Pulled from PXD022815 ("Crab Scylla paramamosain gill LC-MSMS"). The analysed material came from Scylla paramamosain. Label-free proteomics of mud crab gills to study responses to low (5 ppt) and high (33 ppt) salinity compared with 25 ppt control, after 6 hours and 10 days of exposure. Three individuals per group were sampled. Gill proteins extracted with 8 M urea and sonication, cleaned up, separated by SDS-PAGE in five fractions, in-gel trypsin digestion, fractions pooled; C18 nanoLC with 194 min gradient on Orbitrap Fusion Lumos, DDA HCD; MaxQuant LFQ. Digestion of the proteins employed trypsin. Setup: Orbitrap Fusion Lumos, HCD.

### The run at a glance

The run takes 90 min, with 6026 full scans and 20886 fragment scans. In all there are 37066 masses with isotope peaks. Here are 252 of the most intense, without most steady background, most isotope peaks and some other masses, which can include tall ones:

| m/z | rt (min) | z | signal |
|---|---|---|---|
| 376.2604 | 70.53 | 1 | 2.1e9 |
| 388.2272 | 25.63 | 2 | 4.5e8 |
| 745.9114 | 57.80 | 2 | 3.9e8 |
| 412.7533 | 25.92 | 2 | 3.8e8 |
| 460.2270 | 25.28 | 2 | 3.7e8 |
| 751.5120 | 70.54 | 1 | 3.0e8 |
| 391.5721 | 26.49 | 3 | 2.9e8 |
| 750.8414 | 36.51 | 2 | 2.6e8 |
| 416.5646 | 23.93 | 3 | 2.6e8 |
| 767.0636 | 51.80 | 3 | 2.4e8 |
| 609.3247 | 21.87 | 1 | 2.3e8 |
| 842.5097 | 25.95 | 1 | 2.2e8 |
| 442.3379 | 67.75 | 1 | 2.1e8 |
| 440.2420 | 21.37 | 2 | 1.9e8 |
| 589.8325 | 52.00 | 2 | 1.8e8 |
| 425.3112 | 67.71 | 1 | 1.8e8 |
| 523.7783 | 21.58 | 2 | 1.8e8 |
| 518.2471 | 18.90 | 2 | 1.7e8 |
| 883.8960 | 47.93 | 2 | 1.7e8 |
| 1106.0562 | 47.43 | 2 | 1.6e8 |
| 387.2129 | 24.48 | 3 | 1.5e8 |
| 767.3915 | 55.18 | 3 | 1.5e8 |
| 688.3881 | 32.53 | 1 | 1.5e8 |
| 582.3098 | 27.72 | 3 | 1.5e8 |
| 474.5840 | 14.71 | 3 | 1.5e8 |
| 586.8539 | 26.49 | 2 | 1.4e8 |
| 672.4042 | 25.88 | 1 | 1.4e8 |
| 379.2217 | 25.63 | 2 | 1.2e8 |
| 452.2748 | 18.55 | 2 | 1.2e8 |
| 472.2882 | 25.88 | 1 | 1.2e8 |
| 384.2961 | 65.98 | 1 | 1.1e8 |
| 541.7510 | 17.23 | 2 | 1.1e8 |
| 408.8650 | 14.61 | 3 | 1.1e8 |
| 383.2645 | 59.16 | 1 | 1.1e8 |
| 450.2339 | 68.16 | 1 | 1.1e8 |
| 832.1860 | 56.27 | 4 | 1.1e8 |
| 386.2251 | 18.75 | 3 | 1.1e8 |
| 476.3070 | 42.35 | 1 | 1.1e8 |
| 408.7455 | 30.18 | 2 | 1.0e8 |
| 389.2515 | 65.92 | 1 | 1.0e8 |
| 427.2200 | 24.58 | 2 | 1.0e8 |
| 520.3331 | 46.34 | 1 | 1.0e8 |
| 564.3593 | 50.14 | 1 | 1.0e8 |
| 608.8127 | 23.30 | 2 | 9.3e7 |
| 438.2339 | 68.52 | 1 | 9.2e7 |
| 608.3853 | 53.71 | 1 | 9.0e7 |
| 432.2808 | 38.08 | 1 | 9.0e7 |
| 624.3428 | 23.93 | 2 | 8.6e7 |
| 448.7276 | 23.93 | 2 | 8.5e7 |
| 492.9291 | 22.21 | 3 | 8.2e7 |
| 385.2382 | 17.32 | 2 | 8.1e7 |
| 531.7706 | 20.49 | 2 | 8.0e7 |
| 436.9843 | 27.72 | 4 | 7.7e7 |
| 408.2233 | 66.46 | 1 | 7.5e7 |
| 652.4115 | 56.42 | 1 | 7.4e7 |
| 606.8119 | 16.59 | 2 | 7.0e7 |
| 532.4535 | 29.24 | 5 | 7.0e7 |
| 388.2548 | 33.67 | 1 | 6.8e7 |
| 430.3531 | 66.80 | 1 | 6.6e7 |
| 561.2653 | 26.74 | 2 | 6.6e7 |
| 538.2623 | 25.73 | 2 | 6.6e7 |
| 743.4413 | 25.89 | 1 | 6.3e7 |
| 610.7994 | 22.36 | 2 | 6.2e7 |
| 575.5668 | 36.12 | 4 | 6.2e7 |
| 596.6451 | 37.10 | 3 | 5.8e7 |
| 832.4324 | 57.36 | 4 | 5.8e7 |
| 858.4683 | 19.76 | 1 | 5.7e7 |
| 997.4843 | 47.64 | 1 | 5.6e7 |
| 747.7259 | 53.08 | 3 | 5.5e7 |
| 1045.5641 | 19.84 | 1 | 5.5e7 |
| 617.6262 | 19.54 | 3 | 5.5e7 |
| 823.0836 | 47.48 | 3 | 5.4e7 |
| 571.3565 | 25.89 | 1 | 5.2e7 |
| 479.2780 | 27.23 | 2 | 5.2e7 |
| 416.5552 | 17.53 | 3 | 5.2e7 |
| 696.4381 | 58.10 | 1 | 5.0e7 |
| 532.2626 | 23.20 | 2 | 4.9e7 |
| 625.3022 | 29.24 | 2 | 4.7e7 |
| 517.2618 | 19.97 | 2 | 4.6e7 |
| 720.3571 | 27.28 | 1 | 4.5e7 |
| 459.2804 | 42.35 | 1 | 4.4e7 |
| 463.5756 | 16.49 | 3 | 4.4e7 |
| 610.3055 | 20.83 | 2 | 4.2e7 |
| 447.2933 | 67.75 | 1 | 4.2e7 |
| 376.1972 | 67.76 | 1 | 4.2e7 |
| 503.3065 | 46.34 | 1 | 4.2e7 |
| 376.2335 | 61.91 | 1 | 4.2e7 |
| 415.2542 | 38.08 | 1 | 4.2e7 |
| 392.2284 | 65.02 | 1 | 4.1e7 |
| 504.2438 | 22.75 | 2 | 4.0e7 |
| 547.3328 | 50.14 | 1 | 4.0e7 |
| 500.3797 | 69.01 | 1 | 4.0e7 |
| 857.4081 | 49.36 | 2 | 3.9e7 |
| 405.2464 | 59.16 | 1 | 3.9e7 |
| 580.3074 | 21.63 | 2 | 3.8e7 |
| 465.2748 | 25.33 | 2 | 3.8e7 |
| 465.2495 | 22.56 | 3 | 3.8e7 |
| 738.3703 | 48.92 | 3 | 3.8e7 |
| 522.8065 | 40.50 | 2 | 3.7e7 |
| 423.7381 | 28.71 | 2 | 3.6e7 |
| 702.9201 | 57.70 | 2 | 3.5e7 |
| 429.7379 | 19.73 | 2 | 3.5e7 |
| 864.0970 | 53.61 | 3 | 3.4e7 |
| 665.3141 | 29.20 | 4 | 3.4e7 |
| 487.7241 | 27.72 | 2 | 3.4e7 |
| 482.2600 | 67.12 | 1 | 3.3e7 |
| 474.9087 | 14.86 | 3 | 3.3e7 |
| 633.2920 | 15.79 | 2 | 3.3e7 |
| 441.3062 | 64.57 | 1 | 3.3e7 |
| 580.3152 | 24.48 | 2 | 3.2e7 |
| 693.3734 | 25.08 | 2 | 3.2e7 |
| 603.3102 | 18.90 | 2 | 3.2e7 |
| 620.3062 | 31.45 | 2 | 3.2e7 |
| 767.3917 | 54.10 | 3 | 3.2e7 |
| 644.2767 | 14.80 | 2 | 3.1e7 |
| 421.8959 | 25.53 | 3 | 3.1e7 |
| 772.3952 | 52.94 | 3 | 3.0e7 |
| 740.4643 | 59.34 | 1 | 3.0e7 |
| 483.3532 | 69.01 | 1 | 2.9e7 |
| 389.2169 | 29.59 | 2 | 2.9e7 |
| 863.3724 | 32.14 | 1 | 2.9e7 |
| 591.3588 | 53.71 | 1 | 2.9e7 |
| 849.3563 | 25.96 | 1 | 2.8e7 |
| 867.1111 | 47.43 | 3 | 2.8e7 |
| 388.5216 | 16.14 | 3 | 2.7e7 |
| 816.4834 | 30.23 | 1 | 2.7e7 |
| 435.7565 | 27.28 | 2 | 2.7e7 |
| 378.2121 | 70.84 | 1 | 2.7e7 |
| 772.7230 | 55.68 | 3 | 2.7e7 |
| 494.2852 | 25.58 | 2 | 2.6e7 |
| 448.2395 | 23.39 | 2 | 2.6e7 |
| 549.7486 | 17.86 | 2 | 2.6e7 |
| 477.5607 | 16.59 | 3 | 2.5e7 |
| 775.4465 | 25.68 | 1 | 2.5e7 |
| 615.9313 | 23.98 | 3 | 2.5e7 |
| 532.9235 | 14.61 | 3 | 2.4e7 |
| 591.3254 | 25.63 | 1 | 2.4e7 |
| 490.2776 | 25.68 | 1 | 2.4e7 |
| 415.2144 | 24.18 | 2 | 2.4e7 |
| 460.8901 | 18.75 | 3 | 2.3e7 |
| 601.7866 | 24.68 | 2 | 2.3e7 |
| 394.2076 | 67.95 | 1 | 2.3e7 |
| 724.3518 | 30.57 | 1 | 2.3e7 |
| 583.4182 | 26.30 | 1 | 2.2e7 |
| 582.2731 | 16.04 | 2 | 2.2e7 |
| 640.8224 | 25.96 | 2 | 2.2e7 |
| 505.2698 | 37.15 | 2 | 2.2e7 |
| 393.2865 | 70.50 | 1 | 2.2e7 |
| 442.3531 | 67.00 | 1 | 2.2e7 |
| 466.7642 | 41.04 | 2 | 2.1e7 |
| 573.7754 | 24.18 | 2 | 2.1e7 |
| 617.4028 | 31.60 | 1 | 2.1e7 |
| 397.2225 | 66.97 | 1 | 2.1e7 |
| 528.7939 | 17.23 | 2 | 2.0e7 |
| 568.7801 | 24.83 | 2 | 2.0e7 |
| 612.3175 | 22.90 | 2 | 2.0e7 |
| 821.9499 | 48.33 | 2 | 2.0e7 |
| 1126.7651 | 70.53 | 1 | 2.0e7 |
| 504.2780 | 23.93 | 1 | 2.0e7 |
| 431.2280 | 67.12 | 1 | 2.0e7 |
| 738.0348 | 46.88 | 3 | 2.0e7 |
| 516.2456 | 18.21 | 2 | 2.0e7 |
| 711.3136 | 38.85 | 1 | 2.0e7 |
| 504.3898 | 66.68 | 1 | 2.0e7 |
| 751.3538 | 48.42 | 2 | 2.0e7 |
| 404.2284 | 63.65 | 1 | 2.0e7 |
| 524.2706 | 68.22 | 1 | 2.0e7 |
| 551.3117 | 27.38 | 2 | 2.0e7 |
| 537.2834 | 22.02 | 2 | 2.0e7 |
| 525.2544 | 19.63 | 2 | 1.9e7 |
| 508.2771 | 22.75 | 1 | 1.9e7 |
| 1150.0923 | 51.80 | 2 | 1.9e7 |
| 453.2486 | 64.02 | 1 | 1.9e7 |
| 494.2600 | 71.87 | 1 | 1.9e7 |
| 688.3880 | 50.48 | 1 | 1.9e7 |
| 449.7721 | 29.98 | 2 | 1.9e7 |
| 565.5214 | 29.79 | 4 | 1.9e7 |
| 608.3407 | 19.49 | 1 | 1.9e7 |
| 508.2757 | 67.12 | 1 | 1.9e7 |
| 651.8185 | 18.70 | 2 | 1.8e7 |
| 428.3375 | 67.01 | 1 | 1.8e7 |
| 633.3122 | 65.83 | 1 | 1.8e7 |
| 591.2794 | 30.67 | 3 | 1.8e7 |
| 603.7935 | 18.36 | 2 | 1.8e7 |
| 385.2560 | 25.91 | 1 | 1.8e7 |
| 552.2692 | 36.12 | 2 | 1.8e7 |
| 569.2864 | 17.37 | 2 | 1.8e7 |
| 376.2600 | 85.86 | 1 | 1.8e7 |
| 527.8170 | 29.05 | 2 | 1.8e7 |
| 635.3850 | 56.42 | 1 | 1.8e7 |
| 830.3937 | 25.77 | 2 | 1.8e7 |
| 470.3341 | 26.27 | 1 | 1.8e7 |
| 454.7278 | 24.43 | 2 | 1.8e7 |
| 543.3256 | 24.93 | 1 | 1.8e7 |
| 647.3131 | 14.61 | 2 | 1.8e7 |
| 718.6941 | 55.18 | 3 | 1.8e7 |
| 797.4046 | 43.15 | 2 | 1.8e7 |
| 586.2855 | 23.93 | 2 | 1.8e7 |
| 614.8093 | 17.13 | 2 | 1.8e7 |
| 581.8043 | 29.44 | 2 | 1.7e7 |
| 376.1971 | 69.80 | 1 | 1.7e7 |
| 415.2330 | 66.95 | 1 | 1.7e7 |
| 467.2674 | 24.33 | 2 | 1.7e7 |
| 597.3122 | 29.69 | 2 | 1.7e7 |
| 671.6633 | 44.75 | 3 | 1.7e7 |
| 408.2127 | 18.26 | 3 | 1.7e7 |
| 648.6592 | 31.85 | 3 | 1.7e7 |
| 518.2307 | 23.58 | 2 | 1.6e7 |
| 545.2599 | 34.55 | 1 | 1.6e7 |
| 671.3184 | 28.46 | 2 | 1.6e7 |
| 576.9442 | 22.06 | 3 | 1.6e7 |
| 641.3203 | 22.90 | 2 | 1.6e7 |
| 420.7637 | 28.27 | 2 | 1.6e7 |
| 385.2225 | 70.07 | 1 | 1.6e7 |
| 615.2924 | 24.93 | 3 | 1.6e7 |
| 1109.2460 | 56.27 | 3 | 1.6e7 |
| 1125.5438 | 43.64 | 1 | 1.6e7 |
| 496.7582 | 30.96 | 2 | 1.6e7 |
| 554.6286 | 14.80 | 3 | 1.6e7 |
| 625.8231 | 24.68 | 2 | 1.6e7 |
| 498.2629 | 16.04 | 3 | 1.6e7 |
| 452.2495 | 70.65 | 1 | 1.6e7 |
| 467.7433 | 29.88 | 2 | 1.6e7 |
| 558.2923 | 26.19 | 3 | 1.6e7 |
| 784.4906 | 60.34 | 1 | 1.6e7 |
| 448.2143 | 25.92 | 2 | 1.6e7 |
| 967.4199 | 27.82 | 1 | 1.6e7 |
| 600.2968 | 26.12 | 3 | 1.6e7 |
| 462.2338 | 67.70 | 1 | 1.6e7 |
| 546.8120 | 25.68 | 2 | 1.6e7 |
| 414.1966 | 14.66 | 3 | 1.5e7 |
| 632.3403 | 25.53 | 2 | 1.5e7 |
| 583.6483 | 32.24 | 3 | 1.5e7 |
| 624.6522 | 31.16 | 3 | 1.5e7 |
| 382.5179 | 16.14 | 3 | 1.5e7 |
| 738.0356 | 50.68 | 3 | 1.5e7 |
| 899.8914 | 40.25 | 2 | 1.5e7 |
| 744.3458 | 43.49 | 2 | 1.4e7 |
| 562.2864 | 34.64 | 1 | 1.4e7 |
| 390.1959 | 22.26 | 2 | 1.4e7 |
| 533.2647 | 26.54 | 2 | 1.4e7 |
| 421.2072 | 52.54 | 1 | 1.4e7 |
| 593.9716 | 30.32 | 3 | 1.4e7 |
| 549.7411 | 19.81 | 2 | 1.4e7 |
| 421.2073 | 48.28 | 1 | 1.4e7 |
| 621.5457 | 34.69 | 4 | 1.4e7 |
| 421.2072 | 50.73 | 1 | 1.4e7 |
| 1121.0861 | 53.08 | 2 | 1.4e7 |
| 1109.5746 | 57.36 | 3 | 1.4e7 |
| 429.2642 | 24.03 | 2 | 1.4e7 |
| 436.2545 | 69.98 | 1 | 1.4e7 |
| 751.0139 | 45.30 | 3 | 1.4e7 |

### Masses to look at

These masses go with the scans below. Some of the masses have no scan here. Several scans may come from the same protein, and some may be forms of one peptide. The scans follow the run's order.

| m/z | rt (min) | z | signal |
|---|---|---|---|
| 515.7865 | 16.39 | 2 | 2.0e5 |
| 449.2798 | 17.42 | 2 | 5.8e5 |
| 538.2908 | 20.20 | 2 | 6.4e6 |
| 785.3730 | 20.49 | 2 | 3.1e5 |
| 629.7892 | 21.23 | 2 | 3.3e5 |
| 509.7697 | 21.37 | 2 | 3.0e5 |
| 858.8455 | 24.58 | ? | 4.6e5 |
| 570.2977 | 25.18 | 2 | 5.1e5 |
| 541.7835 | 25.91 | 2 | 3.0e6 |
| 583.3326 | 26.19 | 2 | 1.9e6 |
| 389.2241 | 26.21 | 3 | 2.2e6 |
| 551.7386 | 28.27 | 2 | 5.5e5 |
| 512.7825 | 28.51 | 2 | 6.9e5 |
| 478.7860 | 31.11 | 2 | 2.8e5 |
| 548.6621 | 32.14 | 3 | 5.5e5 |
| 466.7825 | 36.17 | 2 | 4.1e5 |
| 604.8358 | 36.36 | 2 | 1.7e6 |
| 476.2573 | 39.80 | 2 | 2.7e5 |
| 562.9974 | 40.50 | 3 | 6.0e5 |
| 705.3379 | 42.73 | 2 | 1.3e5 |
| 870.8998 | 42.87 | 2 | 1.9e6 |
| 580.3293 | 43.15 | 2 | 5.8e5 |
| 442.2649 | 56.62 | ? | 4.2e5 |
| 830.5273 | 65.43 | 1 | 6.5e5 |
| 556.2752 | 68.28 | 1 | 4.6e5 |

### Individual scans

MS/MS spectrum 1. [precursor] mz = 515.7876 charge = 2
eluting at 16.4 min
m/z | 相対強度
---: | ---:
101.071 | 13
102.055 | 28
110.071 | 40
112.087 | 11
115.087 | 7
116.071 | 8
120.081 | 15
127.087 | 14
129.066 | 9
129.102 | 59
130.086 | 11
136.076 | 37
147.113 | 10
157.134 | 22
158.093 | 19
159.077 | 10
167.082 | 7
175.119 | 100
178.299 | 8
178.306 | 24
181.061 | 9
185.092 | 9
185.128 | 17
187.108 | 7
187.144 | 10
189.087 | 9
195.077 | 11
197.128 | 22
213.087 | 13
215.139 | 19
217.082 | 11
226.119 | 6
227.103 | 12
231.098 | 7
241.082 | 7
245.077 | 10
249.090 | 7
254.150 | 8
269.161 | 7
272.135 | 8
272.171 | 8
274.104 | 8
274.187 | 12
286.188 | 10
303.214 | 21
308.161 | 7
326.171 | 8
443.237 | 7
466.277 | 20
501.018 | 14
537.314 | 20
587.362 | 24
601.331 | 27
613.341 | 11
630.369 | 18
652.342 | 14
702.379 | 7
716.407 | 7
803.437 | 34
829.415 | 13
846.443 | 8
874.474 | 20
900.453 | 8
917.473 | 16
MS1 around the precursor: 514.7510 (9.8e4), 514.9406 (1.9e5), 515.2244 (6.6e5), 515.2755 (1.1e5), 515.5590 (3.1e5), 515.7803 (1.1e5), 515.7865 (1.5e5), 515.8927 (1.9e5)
Peak assignments: 175.12 (y1); 630.37 (y5); 846.44 (y7); 917.47 (y8); 185.13 (b2); 158.09 (y1-17); 272.14 (y2-17); 443.24 (y3-17); 613.34 (y5-17); 829.42 (y7-17); 900.45 (y8-17); 254.15 (b3-18); 157.13 (a2); 274.10 (SEG internal); 102.06 (Imm-E); 112.09 (Imm-R-17)
Match: IASEGLK(+43.01)NR [90%]

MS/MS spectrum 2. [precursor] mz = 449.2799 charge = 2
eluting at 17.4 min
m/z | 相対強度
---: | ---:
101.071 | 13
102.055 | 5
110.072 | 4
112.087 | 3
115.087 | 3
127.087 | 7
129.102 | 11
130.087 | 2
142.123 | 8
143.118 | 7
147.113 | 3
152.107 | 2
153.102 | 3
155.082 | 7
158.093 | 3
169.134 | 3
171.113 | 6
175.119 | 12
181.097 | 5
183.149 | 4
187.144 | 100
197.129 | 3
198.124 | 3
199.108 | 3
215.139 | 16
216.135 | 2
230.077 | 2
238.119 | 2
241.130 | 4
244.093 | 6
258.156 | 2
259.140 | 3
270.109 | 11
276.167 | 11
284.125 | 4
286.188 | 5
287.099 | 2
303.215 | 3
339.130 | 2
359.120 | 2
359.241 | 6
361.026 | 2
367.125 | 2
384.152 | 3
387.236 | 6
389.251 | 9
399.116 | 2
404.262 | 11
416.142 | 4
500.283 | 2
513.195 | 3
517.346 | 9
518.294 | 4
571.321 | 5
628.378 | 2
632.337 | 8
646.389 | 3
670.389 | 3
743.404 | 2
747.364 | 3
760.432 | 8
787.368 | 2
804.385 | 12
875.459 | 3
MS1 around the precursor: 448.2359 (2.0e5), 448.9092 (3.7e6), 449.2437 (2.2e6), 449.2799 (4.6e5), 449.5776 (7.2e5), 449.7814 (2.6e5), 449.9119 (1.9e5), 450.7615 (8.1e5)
Peak assignments: 175.12 (y1); 359.24 (y3); 571.32 (y5); 670.39 (y6); 158.09 (y1-17); 112.09 (Imm-R-17)
Match: KVVPDALR [90%]
Further peaks fit a co-eluting peptide: TLTPGDNEITRK (3+), giving 147.11 (y1); 215.14 (b2); 303.22 (y2); 404.26 (y3); 517.35 (y4); 646.39 (y5); 760.43 (y6); 875.46 (y7)

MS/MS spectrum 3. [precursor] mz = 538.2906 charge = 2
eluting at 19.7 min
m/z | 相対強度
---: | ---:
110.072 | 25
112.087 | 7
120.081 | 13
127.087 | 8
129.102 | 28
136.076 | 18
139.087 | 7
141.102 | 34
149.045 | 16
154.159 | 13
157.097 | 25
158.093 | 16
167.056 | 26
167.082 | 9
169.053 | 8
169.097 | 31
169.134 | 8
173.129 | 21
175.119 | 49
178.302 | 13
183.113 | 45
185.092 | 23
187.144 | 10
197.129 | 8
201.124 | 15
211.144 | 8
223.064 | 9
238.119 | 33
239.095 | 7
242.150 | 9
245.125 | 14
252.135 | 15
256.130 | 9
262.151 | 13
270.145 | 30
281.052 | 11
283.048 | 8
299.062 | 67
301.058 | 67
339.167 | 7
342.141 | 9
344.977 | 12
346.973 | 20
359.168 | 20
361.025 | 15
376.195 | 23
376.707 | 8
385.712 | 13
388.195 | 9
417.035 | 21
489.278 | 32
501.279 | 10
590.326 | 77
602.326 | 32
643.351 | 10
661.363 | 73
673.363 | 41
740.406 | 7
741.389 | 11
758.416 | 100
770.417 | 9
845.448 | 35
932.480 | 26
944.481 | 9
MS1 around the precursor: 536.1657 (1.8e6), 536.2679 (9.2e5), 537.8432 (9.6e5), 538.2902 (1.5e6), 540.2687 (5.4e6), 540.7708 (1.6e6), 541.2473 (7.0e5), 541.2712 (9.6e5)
Peak assignments: none
Match: not identified

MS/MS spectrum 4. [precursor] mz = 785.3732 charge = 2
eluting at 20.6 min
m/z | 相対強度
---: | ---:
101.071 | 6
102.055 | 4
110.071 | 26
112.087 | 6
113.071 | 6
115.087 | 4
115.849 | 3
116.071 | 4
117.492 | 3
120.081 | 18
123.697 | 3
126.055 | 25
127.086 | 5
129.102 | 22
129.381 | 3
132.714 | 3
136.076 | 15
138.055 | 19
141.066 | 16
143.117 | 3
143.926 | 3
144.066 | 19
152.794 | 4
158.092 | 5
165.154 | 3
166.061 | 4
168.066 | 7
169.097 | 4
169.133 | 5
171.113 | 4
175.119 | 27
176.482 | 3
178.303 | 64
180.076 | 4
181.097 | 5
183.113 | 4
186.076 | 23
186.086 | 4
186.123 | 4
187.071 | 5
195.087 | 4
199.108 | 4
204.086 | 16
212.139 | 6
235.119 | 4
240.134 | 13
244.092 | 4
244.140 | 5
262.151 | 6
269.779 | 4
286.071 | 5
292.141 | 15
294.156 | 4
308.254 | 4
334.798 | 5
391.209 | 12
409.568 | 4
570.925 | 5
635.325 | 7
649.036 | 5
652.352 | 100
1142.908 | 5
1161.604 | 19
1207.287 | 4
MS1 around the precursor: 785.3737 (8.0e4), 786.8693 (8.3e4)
Peak assignments: none
Match: none found

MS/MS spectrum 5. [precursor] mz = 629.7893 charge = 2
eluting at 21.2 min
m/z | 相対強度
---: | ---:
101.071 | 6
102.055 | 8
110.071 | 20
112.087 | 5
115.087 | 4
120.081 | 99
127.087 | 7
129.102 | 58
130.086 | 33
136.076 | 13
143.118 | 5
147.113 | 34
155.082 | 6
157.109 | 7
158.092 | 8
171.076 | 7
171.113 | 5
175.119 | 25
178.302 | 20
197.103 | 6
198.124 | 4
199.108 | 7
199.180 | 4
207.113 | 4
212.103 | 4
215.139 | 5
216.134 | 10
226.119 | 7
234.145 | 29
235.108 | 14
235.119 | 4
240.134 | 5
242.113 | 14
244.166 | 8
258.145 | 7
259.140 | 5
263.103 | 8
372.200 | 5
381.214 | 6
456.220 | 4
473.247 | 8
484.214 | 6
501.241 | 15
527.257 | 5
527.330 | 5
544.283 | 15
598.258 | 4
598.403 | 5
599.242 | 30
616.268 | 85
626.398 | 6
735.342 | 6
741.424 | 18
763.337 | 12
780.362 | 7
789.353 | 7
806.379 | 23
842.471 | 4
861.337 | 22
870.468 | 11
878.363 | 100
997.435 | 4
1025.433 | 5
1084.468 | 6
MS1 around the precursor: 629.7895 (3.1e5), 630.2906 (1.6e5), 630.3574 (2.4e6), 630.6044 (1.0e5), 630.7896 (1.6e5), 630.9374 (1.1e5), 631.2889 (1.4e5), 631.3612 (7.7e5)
Peak assignments: 147.11 (y1); 234.15 (y2); 381.21 (y3); 372.20 (b4); 501.24 (b5); 616.27 (b6); 763.34 (b7); 878.36 (b8); 1025.43 (b9); 129.10 (y1-18); 130.09 (y1-17); 216.13 (y2-18); 1084.47 (y10-18); 197.10 (b2-17); 484.21 (b5-17); 598.26 (b6-18); 599.24 (b6-17); 861.34 (b8-17); 473.25 (a5); 735.34 (a7); 997.44 (a9); 207.11 (FS-28 internal); 235.11 (FS internal); 263.10 (DF internal); 102.06 (Imm-E); 112.09 (Imm-R-17); 120.08 (Imm-F)
Match: RGTGEDFDFSK [99%]

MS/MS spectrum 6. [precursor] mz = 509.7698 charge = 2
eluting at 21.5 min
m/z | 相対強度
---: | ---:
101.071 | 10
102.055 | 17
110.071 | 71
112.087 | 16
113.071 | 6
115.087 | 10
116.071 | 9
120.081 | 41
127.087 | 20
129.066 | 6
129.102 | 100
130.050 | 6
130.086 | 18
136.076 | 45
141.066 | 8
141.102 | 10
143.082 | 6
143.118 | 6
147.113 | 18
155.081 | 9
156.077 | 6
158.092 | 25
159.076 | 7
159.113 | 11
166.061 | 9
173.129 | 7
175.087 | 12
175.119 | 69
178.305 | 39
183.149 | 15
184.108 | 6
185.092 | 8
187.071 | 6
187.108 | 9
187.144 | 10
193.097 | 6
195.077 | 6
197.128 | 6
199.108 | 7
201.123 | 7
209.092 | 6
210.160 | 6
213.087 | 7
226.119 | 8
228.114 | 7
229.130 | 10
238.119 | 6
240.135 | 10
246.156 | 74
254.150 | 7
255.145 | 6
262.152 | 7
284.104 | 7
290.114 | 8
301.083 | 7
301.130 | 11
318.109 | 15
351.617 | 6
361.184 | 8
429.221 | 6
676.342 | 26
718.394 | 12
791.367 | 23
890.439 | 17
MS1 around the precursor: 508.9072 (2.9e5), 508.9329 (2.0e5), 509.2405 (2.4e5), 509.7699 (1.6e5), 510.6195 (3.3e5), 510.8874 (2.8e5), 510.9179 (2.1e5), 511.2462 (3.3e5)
Peak assignments: 175.12 (y1); 246.16 (y2); 361.18 (y3); 676.34 (y5); 791.37 (y6); 890.44 (y7); 158.09 (y1-17); 229.13 (y2-17); 210.16 (b2-18); 112.09 (Imm-R-17)
Match: KVDW(+15.99)LDAR [75%]; something else [25%]

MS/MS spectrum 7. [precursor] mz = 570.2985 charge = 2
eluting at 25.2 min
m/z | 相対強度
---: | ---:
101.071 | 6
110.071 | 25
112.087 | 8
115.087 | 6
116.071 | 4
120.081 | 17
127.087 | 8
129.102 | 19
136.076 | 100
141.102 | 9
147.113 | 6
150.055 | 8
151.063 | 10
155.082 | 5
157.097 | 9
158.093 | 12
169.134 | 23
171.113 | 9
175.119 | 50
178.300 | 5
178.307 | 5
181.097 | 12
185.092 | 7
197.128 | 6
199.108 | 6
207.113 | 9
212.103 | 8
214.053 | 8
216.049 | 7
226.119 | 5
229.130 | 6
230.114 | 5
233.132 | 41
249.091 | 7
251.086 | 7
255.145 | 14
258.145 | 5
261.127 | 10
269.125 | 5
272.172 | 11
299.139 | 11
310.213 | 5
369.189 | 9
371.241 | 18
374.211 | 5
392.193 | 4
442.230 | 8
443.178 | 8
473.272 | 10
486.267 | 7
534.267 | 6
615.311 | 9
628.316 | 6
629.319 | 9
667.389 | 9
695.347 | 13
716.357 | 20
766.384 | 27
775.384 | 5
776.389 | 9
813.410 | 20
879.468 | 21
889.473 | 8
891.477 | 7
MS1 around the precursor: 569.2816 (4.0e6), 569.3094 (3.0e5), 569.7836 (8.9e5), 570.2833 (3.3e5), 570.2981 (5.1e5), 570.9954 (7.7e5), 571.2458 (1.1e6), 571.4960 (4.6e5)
Peak assignments: 175.12 (y1); 695.35 (y7); 766.38 (y8); 879.47 (y9); 261.13 (b2); 374.21 (b3); 158.09 (y1-17); 229.13 (y2-17); 392.19 (y3-17); 197.13 (b2-64); 310.21 (b3-64); 233.13 (a2); 212.10 (ASA-18 internal); 230.11 (ASA internal); 112.09 (Imm-R-17); 136.08 (Imm-Y)
Match: M(+15.99)IIAGASAYAR [90%]

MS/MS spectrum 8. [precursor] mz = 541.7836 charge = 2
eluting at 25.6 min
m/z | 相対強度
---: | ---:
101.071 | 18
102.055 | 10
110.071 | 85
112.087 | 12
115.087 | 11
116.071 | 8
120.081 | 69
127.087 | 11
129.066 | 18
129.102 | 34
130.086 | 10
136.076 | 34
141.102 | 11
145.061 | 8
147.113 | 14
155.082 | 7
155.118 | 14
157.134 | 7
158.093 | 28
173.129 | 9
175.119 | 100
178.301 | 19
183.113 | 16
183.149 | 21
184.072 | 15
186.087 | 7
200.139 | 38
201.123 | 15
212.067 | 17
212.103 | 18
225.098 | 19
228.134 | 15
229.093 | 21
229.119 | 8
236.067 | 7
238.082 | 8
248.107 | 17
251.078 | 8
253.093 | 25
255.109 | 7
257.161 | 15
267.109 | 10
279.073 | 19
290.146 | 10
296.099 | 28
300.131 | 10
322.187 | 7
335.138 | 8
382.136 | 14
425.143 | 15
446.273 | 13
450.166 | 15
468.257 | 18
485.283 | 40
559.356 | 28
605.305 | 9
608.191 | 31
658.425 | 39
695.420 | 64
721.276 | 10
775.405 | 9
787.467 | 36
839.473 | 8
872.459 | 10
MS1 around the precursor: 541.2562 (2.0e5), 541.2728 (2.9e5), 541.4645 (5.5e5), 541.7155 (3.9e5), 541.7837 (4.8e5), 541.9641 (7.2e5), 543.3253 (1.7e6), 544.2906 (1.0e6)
Peak assignments: 175.12 (y1); 485.28 (y4); 695.42 (y6); 839.47 (y8); 129.07 (b2); 158.09 (y1-17); 257.16 (y2-17); 468.26 (y4-17); 101.07 (a2); 112.09 (Imm-R-17)
Match: GADGSPLPNVR [99%]

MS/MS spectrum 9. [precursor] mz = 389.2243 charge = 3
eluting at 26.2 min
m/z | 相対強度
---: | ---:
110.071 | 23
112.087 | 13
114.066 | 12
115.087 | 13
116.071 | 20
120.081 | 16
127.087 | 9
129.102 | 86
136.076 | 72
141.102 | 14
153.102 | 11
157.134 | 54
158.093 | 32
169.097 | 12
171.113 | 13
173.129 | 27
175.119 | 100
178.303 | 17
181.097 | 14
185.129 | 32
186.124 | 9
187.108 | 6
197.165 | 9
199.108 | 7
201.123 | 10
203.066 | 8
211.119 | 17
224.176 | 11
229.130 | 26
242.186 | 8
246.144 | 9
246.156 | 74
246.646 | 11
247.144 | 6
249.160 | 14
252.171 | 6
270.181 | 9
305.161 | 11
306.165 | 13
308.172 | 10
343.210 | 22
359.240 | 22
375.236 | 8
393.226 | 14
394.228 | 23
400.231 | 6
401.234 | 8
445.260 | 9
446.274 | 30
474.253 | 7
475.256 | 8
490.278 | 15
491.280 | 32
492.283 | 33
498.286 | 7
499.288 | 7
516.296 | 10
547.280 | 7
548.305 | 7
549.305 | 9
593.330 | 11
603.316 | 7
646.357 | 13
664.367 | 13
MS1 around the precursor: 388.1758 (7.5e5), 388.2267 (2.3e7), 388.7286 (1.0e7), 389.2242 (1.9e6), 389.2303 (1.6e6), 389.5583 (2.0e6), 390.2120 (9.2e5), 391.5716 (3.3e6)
Peak assignments: 175.12 (y1); 246.16 (y2); 359.24 (y3); 446.27 (y4); 242.19 (b2); 158.09 (y1-17); 229.13 (y2-17); 224.18 (b2-18); 492.28 (KLYS internal); 112.09 (Imm-R-17); 136.08 (Imm-Y)
Match: IKLYSDSLAR [95%]

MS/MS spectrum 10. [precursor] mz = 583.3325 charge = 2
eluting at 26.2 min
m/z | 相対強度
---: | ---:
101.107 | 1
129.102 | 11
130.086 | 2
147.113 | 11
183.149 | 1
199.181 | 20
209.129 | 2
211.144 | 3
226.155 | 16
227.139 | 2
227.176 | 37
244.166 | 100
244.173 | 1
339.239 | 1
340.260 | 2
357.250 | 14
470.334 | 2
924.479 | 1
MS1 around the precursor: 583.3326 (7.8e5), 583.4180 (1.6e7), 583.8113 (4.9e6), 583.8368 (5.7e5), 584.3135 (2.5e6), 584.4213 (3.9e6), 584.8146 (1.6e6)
Peak assignments: 924.48 (y8); 101.11 (Imm-K)
Match: IKLYSDSLAR [60%]; something else [40%]

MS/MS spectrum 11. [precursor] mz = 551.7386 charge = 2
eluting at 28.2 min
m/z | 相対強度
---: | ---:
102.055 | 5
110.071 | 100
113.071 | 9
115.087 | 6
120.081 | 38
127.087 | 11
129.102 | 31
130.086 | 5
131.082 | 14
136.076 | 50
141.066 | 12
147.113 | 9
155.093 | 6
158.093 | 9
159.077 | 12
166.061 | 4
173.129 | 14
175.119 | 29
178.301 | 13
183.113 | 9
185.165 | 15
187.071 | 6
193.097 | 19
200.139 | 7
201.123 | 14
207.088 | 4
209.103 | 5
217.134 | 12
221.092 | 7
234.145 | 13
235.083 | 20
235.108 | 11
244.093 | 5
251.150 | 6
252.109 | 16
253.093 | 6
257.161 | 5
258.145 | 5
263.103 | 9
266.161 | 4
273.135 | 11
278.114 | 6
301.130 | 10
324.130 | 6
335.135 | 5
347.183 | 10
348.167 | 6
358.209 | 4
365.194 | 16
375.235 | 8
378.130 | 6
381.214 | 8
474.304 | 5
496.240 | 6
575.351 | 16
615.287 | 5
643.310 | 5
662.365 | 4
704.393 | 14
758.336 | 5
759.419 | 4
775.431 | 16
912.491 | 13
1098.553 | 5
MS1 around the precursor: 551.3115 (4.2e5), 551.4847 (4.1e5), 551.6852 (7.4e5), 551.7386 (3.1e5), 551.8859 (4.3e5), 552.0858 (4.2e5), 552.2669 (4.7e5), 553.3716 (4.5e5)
Compared with scan 5, the neutral mass is about 156.10 Da lighter. Shared peaks include scan 5's y1, y2 and y3.
Peak assignments: 147.11 (y1); 234.15 (y2); 381.21 (y3); 496.24 (y4); 643.31 (y5); 758.34 (y6); 159.08 (b2); 129.10 (y1-18); 130.09 (y1-17); 141.07 (b2-18); 131.08 (a2); 102.06 (Imm-E); 120.08 (Imm-F)
Match: GTGEDFDFSK [99%]

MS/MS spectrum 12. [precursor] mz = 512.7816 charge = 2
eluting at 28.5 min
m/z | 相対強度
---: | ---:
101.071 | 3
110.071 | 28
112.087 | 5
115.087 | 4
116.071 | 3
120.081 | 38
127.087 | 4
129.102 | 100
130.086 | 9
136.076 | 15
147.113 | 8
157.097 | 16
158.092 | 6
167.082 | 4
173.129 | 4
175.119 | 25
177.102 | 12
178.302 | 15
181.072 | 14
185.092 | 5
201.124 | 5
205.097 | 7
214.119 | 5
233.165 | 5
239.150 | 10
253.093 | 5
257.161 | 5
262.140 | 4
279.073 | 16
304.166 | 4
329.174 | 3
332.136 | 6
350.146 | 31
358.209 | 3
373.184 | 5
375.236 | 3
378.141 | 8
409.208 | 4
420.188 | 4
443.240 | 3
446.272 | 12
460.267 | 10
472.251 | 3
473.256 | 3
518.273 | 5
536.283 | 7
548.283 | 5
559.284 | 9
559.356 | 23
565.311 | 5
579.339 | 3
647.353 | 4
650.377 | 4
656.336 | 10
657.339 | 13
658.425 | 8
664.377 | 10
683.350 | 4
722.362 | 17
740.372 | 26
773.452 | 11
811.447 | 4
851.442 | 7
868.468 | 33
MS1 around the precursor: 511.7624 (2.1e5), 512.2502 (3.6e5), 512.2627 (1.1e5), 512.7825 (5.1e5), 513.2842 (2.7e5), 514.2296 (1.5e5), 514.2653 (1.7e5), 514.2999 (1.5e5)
Peak assignments: 147.11 (y1); 262.14 (y2); 409.21 (y3); 565.31 (y4); 664.38 (y5); 811.45 (y6); 868.47 (y7); 157.10 (b2); 214.12 (b3); 130.09 (y1-17); 548.28 (y4-17); 647.35 (y5-17); 851.44 (y7-17); 129.10 (a2); 304.17 (VGF internal); 460.27 (GFVR internal); 518.27 (VRFD internal); 112.09 (Imm-R-17); 120.08 (Imm-F)
Match: GVGFVRFDK [98%]

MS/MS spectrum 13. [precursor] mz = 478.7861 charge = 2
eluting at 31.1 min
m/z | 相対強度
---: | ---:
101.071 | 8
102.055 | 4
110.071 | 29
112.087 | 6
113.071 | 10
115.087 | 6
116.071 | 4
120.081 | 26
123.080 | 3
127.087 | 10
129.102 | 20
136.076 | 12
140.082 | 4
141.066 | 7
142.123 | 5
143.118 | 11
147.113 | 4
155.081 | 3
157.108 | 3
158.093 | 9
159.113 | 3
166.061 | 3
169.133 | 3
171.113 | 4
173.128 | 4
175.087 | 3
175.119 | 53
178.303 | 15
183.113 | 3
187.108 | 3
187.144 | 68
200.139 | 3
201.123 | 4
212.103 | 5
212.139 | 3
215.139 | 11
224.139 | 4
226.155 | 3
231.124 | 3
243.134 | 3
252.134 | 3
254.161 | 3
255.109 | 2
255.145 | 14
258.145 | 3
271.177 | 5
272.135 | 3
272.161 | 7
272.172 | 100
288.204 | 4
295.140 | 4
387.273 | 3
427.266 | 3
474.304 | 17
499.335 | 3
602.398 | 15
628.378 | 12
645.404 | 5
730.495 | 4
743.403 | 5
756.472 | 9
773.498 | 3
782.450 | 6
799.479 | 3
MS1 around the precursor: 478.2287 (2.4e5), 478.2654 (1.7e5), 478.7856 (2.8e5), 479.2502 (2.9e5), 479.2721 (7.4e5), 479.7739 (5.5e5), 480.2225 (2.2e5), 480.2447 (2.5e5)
Peak assignments: none
Match: unidentified

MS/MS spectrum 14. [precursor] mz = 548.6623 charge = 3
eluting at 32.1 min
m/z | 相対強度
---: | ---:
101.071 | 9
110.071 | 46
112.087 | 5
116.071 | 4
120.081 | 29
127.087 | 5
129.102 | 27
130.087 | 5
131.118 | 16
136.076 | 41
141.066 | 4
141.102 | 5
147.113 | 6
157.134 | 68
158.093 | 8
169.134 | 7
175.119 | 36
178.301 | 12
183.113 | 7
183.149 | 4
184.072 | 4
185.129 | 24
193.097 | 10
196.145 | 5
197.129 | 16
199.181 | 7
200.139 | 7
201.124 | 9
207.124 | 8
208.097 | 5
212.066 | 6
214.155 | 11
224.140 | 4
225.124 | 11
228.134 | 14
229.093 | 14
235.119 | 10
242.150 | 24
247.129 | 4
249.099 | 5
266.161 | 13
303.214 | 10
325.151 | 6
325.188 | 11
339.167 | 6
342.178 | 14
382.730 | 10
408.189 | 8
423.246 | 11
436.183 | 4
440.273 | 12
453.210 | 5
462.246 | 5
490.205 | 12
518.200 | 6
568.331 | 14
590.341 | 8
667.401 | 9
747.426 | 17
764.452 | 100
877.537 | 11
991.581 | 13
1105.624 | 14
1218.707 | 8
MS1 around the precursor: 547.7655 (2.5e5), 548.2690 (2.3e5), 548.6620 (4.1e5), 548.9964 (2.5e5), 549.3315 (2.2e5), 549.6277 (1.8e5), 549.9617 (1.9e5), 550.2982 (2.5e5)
Peak assignments: 175.12 (y1); 303.21 (y2); 440.27 (y3); 568.33 (y4); 667.40 (y5); 764.45 (y6); 382.73 (y6^2); 877.54 (y7); 991.58 (y8); 1105.62 (y9); 1218.71 (y10); 185.13 (b2); 158.09 (y1-17); 423.25 (y3-17); 747.43 (y6-17); 157.13 (a2); 169.13 (PV-28 internal); 197.13 (PV internal); 200.14 (LN-28 internal); 214.16 (LQ-28 internal); 228.13 (LN internal); 229.09 (NN internal); 242.15 (LQ internal); 266.16 (HK internal); 325.19 (NLP internal); 342.18 (LNN internal); 462.25 (PVQH internal); 590.34 (PVQHK internal); 101.07 (Imm-Q); 110.07 (Imm-H); 112.09 (Imm-R-17)
Match: AILQLNNLPVQHKR [99%]

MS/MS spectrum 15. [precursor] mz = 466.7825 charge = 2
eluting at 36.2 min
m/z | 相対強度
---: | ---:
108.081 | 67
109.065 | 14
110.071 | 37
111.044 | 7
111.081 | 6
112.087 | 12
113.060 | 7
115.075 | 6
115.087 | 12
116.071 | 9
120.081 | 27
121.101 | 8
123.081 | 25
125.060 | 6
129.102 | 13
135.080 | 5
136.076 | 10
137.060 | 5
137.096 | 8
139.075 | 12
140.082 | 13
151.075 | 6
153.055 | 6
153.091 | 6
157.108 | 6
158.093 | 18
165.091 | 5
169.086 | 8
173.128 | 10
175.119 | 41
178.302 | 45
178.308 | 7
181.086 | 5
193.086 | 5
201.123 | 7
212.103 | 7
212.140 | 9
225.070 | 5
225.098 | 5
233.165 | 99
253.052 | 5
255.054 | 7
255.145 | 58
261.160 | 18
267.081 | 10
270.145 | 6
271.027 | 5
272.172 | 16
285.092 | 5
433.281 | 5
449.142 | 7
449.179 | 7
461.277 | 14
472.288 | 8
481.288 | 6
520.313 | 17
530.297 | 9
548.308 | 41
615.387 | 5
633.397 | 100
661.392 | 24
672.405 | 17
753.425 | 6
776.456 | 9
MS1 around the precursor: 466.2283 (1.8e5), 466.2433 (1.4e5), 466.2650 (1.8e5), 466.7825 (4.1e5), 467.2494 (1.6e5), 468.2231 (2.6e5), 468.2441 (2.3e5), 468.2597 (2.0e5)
Peak assignments: 175.12 (y1); 272.17 (y2); 201.12 (b2); 548.31 (b5); 661.39 (b6); 157.11 (y1-18); 158.09 (y1-17); 255.15 (y2-17); 530.30 (b5-18); 173.13 (a2); 520.31 (a5); 633.40 (a6); 461.28 (FSLL internal); 112.09 (Imm-R-17); 120.08 (Imm-F)
Match: LSFSLLPR [25%]; something else [75%]

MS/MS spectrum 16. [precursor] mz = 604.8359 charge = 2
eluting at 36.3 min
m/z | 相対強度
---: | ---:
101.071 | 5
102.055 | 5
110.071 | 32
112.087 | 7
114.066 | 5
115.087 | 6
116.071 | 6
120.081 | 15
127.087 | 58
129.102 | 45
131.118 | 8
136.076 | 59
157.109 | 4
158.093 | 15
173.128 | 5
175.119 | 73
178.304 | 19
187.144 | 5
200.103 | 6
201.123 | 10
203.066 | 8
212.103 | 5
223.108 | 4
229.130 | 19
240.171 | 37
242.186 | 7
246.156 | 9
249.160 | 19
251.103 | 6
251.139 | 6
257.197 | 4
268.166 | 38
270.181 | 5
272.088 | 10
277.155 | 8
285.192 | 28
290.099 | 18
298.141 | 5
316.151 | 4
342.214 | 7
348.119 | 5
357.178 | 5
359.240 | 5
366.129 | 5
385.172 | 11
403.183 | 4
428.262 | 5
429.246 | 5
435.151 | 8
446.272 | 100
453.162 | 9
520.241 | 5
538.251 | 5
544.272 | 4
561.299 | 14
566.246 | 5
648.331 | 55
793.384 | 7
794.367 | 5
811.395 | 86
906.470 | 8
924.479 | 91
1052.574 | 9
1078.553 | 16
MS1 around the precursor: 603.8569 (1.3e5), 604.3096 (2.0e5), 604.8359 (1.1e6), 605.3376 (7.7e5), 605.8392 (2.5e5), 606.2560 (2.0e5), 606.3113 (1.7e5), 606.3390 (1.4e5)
Peak assignments: 175.12 (y1); 246.16 (y2); 359.24 (y3); 446.27 (y4); 561.30 (y5); 648.33 (y6); 811.40 (y7); 924.48 (y8); 285.19 (b2); 157.11 (y1-18); 158.09 (y1-17); 229.13 (y2-17); 342.21 (y3-17); 428.26 (y4-18); 429.25 (y4-17); 544.27 (y5-17); 793.38 (y7-18); 794.37 (y7-17); 906.47 (y8-18); 1078.55 (y9-17); 268.17 (b2-17); 257.20 (a2); 173.13 (SL-28 internal); 201.12 (SL internal); 203.07 (SD internal); 223.11 (YS-28 internal); 249.16 (LY-28 internal); 251.10 (YS internal); 272.09 (SDS-18 internal); 277.16 (LY internal); 290.10 (SDS internal); 298.14 (DSL-18 internal); 316.15 (DSL internal); 348.12 (YSD-18 internal); 366.13 (YSD internal); 403.18 (SDSL internal); 453.16 (YSDS internal); 112.09 (Imm-R-17); 136.08 (Imm-Y)
Match: IK(+43.01)LYSDSLAR [45%]; (+43.01)-IKLYSDSLAR [45%]
Localization is not certain.

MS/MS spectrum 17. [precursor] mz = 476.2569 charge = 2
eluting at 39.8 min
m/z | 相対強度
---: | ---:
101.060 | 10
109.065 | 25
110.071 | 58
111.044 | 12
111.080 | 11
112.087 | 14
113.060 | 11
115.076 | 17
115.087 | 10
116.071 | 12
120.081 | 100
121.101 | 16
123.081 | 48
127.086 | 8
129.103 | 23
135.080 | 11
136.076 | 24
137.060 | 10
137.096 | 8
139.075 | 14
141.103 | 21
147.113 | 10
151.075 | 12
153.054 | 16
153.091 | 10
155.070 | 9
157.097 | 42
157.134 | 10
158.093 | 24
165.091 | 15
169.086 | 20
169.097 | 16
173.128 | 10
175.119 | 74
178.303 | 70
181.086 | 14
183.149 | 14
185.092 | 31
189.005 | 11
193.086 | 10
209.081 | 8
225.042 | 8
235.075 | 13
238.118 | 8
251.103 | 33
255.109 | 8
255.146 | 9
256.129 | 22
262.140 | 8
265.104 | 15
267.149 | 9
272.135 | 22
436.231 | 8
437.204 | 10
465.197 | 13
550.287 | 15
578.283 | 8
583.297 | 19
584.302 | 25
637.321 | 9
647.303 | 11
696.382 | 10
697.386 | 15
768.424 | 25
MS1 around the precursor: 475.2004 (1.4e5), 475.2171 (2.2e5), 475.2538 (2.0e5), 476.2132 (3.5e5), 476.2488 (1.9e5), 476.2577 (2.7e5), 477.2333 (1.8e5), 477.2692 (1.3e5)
Peak assignments: 175.12 (y1); 436.23 (y3); 583.30 (y4); 696.38 (y5); 185.09 (b2); 256.13 (b3); 158.09 (y1-17); 272.14 (y2-17); 238.12 (b3-18); 157.10 (a2); 112.09 (Imm-R-17); 120.08 (Imm-F)
Match: SPALFFNR [99%]

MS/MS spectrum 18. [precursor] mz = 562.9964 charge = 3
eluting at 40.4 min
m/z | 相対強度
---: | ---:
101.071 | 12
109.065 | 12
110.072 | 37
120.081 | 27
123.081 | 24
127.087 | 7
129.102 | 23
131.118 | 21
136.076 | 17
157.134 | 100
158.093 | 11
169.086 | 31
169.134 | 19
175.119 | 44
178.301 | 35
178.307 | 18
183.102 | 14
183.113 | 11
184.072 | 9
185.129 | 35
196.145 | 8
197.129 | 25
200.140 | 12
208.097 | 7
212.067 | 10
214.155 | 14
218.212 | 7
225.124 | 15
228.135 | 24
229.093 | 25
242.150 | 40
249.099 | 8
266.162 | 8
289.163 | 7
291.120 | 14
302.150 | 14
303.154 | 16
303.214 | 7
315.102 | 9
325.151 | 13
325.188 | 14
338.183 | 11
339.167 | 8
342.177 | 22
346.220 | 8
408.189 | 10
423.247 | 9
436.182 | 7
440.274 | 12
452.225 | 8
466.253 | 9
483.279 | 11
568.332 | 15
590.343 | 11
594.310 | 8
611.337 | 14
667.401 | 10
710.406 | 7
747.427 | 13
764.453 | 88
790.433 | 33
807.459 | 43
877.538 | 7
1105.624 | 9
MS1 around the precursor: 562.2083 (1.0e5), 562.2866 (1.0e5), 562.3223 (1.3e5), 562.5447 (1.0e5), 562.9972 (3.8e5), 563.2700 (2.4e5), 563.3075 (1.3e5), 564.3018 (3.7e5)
Peak assignments: none
Match: not identified

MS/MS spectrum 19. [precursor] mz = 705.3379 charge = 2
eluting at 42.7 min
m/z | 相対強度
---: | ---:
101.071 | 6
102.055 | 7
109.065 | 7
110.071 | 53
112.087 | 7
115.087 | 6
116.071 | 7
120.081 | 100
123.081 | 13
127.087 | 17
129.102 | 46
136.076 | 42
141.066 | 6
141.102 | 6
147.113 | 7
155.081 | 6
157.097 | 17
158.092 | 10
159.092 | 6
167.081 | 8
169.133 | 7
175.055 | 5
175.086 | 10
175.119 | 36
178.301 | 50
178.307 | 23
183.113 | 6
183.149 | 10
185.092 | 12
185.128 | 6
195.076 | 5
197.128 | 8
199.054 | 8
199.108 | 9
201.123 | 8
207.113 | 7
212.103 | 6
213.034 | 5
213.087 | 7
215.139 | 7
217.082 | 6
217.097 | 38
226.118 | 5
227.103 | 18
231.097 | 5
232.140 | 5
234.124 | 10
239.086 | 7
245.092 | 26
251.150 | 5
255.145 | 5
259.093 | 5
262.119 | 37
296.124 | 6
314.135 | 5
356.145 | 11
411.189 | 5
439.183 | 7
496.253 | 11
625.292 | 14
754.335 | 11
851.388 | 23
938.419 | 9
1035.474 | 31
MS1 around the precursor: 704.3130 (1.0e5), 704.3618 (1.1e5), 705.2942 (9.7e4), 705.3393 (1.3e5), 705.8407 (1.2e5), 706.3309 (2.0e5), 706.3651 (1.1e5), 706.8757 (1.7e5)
Peak assignments: 175.12 (y1); 232.14 (y2); 496.25 (y4); 625.29 (y5); 754.34 (y6); 851.39 (y7); 938.42 (y8); 1035.47 (y9); 262.12 (b2); 158.09 (y1-17); 245.09 (b2-17); 234.12 (a2); 296.12 (SPE-18 internal); 314.14 (SPE internal); 356.15 (PEE internal); 411.19 (PSPE internal); 102.06 (Imm-E); 112.09 (Imm-R-17); 120.08 (Imm-F); 136.08 (Imm-Y)
Match: FNLPSPEETYGR [99%]

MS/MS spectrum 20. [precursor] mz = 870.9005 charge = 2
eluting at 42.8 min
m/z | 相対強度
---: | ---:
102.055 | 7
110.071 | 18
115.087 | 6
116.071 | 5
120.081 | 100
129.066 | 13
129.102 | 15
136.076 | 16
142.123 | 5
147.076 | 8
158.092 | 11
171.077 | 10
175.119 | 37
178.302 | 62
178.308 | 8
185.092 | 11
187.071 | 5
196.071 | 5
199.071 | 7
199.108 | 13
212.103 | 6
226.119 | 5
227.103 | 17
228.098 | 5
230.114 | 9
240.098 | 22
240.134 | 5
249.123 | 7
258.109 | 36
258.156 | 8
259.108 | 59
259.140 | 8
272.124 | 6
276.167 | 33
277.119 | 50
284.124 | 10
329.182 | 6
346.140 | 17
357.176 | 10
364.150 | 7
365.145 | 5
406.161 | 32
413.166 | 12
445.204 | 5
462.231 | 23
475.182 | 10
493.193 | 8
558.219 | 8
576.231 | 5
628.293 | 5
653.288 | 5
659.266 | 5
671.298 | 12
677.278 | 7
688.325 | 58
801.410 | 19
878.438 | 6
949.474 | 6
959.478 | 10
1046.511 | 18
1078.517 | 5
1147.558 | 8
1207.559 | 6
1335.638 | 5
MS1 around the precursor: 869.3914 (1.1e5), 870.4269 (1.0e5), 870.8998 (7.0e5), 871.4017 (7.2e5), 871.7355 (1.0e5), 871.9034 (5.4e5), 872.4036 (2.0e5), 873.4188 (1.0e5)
Peak assignments: 175.12 (y1); 276.17 (y2); 462.23 (y4); 688.33 (y6); 801.41 (y7); 959.48 (y9); 1046.51 (y10); 1147.56 (y11); 1335.64 (y13); 277.12 (b2); 406.16 (b3); 493.19 (b4); 158.09 (y1-17); 258.16 (y2-18); 259.14 (y2-17); 445.20 (y4-17); 671.30 (y6-17); 259.11 (b2-18); 475.18 (b4-18); 576.23 (b5-18); 677.28 (b6-18); 102.06 (a1); 249.12 (a2); 187.07 (EG internal); 199.11 (PE-28 internal); 227.10 (PE internal); 284.12 (PEG internal); 346.14 (FES-18 internal); 364.15 (FES internal); 413.17 (PEGE internal); 120.08 (Imm-F)
Match: (+42.01)-SFESTTSSALPEGETR [99%]

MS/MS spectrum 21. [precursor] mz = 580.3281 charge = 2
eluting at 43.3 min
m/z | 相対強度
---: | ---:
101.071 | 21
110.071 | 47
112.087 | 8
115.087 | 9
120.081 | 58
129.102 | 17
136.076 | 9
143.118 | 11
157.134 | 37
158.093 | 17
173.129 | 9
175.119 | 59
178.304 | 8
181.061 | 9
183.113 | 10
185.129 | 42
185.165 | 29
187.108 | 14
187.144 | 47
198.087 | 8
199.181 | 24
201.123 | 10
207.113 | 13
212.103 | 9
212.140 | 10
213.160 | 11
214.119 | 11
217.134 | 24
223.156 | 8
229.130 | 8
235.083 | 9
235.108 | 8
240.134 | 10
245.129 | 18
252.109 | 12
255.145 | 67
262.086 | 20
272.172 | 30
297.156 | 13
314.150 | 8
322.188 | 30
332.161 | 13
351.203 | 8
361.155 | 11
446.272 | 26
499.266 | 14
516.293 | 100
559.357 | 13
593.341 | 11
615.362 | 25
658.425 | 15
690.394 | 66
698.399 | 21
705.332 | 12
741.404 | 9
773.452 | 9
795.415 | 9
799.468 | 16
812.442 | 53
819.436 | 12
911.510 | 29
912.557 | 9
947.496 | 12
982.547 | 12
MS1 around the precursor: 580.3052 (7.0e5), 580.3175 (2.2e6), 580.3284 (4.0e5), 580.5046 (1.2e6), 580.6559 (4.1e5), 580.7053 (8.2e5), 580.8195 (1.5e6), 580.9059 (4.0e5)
Peak assignments: 175.12 (y1); 446.27 (y4); 593.34 (y5); 690.39 (y6); 819.44 (y7); 947.50 (y8); 213.16 (b2); 158.09 (y1-17); 229.13 (y2-17); 185.17 (a2); 314.15 (PFS-18 internal); 332.16 (PFS internal); 101.07 (Imm-Q); 112.09 (Imm-R-17); 120.08 (Imm-F)
Match: VLQEPFSLAR [99%]

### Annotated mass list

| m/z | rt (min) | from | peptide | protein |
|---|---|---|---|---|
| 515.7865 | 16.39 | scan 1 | IASEGLK(+43.01)NR | 40S ribosomal protein S3a (D2DT31) |
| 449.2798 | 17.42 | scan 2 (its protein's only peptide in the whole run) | KVVPDALR | Large ribosomal subunit protein uL13 (A0AAW0T107) (rests on one peptide) |
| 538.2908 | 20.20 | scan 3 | no label | - |
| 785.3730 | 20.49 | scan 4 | no label | - |
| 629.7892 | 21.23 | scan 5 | RGTGEDFDFSK | Rab GDP dissociation inhibitor (A0AAW0UXG0) |
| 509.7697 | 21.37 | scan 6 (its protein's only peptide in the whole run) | KVDW(+15.99)LDAR (uncertain) | SpCTL, if the peptide is right (rests on one peptide) |
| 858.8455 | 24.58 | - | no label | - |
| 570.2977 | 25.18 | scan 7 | M(+15.99)IIAGASAYAR | Serine hydroxymethyltransferase (A0AAW0T4Y1) |
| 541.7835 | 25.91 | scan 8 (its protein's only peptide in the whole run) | GADGSPLPNVR | Peroxinectin (A0AAW0SLS0) (rests on one peptide) |
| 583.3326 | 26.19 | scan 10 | IKLYSDSLAR (uncertain) | Rab GDP dissociation inhibitor (A0AAW0UXG0), if the peptide is right |
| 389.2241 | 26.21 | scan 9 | IKLYSDSLAR | Rab GDP dissociation inhibitor (A0AAW0UXG0) |
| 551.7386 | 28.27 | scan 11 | GTGEDFDFSK | Rab GDP dissociation inhibitor (A0AAW0UXG0) |
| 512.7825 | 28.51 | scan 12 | GVGFVRFDK | Sxl-2 (A0A6M4APN6) |
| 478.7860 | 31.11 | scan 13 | no label | - |
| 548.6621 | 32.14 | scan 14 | AILQLNNLPVQHKR | Sxl-2 (A0A6M4APN6) |
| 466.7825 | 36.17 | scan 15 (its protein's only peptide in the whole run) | LSFSLLPR (only a guess) | Bromodomain adjacent to zinc finger domain protein 2B (A0AAW0TQ34), if the peptide is right (rests on one peptide) |
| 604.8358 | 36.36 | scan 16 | IK(+43.01)LYSDSLAR (site uncertain) | Rab GDP dissociation inhibitor (A0AAW0UXG0) |
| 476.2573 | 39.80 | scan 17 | SPALFFNR | 40S ribosomal protein S3a (D2DT31) |
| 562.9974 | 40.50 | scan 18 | no label | - |
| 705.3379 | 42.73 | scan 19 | FNLPSPEETYGR | Rab GDP dissociation inhibitor (A0AAW0UXG0) |
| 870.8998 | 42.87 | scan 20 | (+42.01)-SFESTTSSALPEGETR | Sxl-2 (A0A6M4APN6) |
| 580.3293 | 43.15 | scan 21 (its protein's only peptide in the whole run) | VLQEPFSLAR | 3-hydroxyanthranilate 3,4-dioxygenase (A0AAW0UV65) (rests on one peptide) |
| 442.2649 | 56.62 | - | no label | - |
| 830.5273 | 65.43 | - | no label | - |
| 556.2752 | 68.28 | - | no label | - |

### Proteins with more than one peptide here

- Scans 1 and 17: 2 peptides of 40S ribosomal protein S3a (D2DT31). These scans cover residues 35-42 and 57-65 of its 220 residues.
- Scans 5, 9, 11, 16 and 19: 4 peptides of Rab GDP dissociation inhibitor (O3P69_000080, A0AAW0UXG0). These scans cover residues 56-67, 211-220 and 425-435 of its 445 residues. Scan 10 may belong here too.
- Scans 12, 14 and 20: 3 peptides of Sxl-2 (O3P69_018040, A0A6M4APN6). These scans cover residues 2-17, 76-89 and 147-155 of its 322 residues.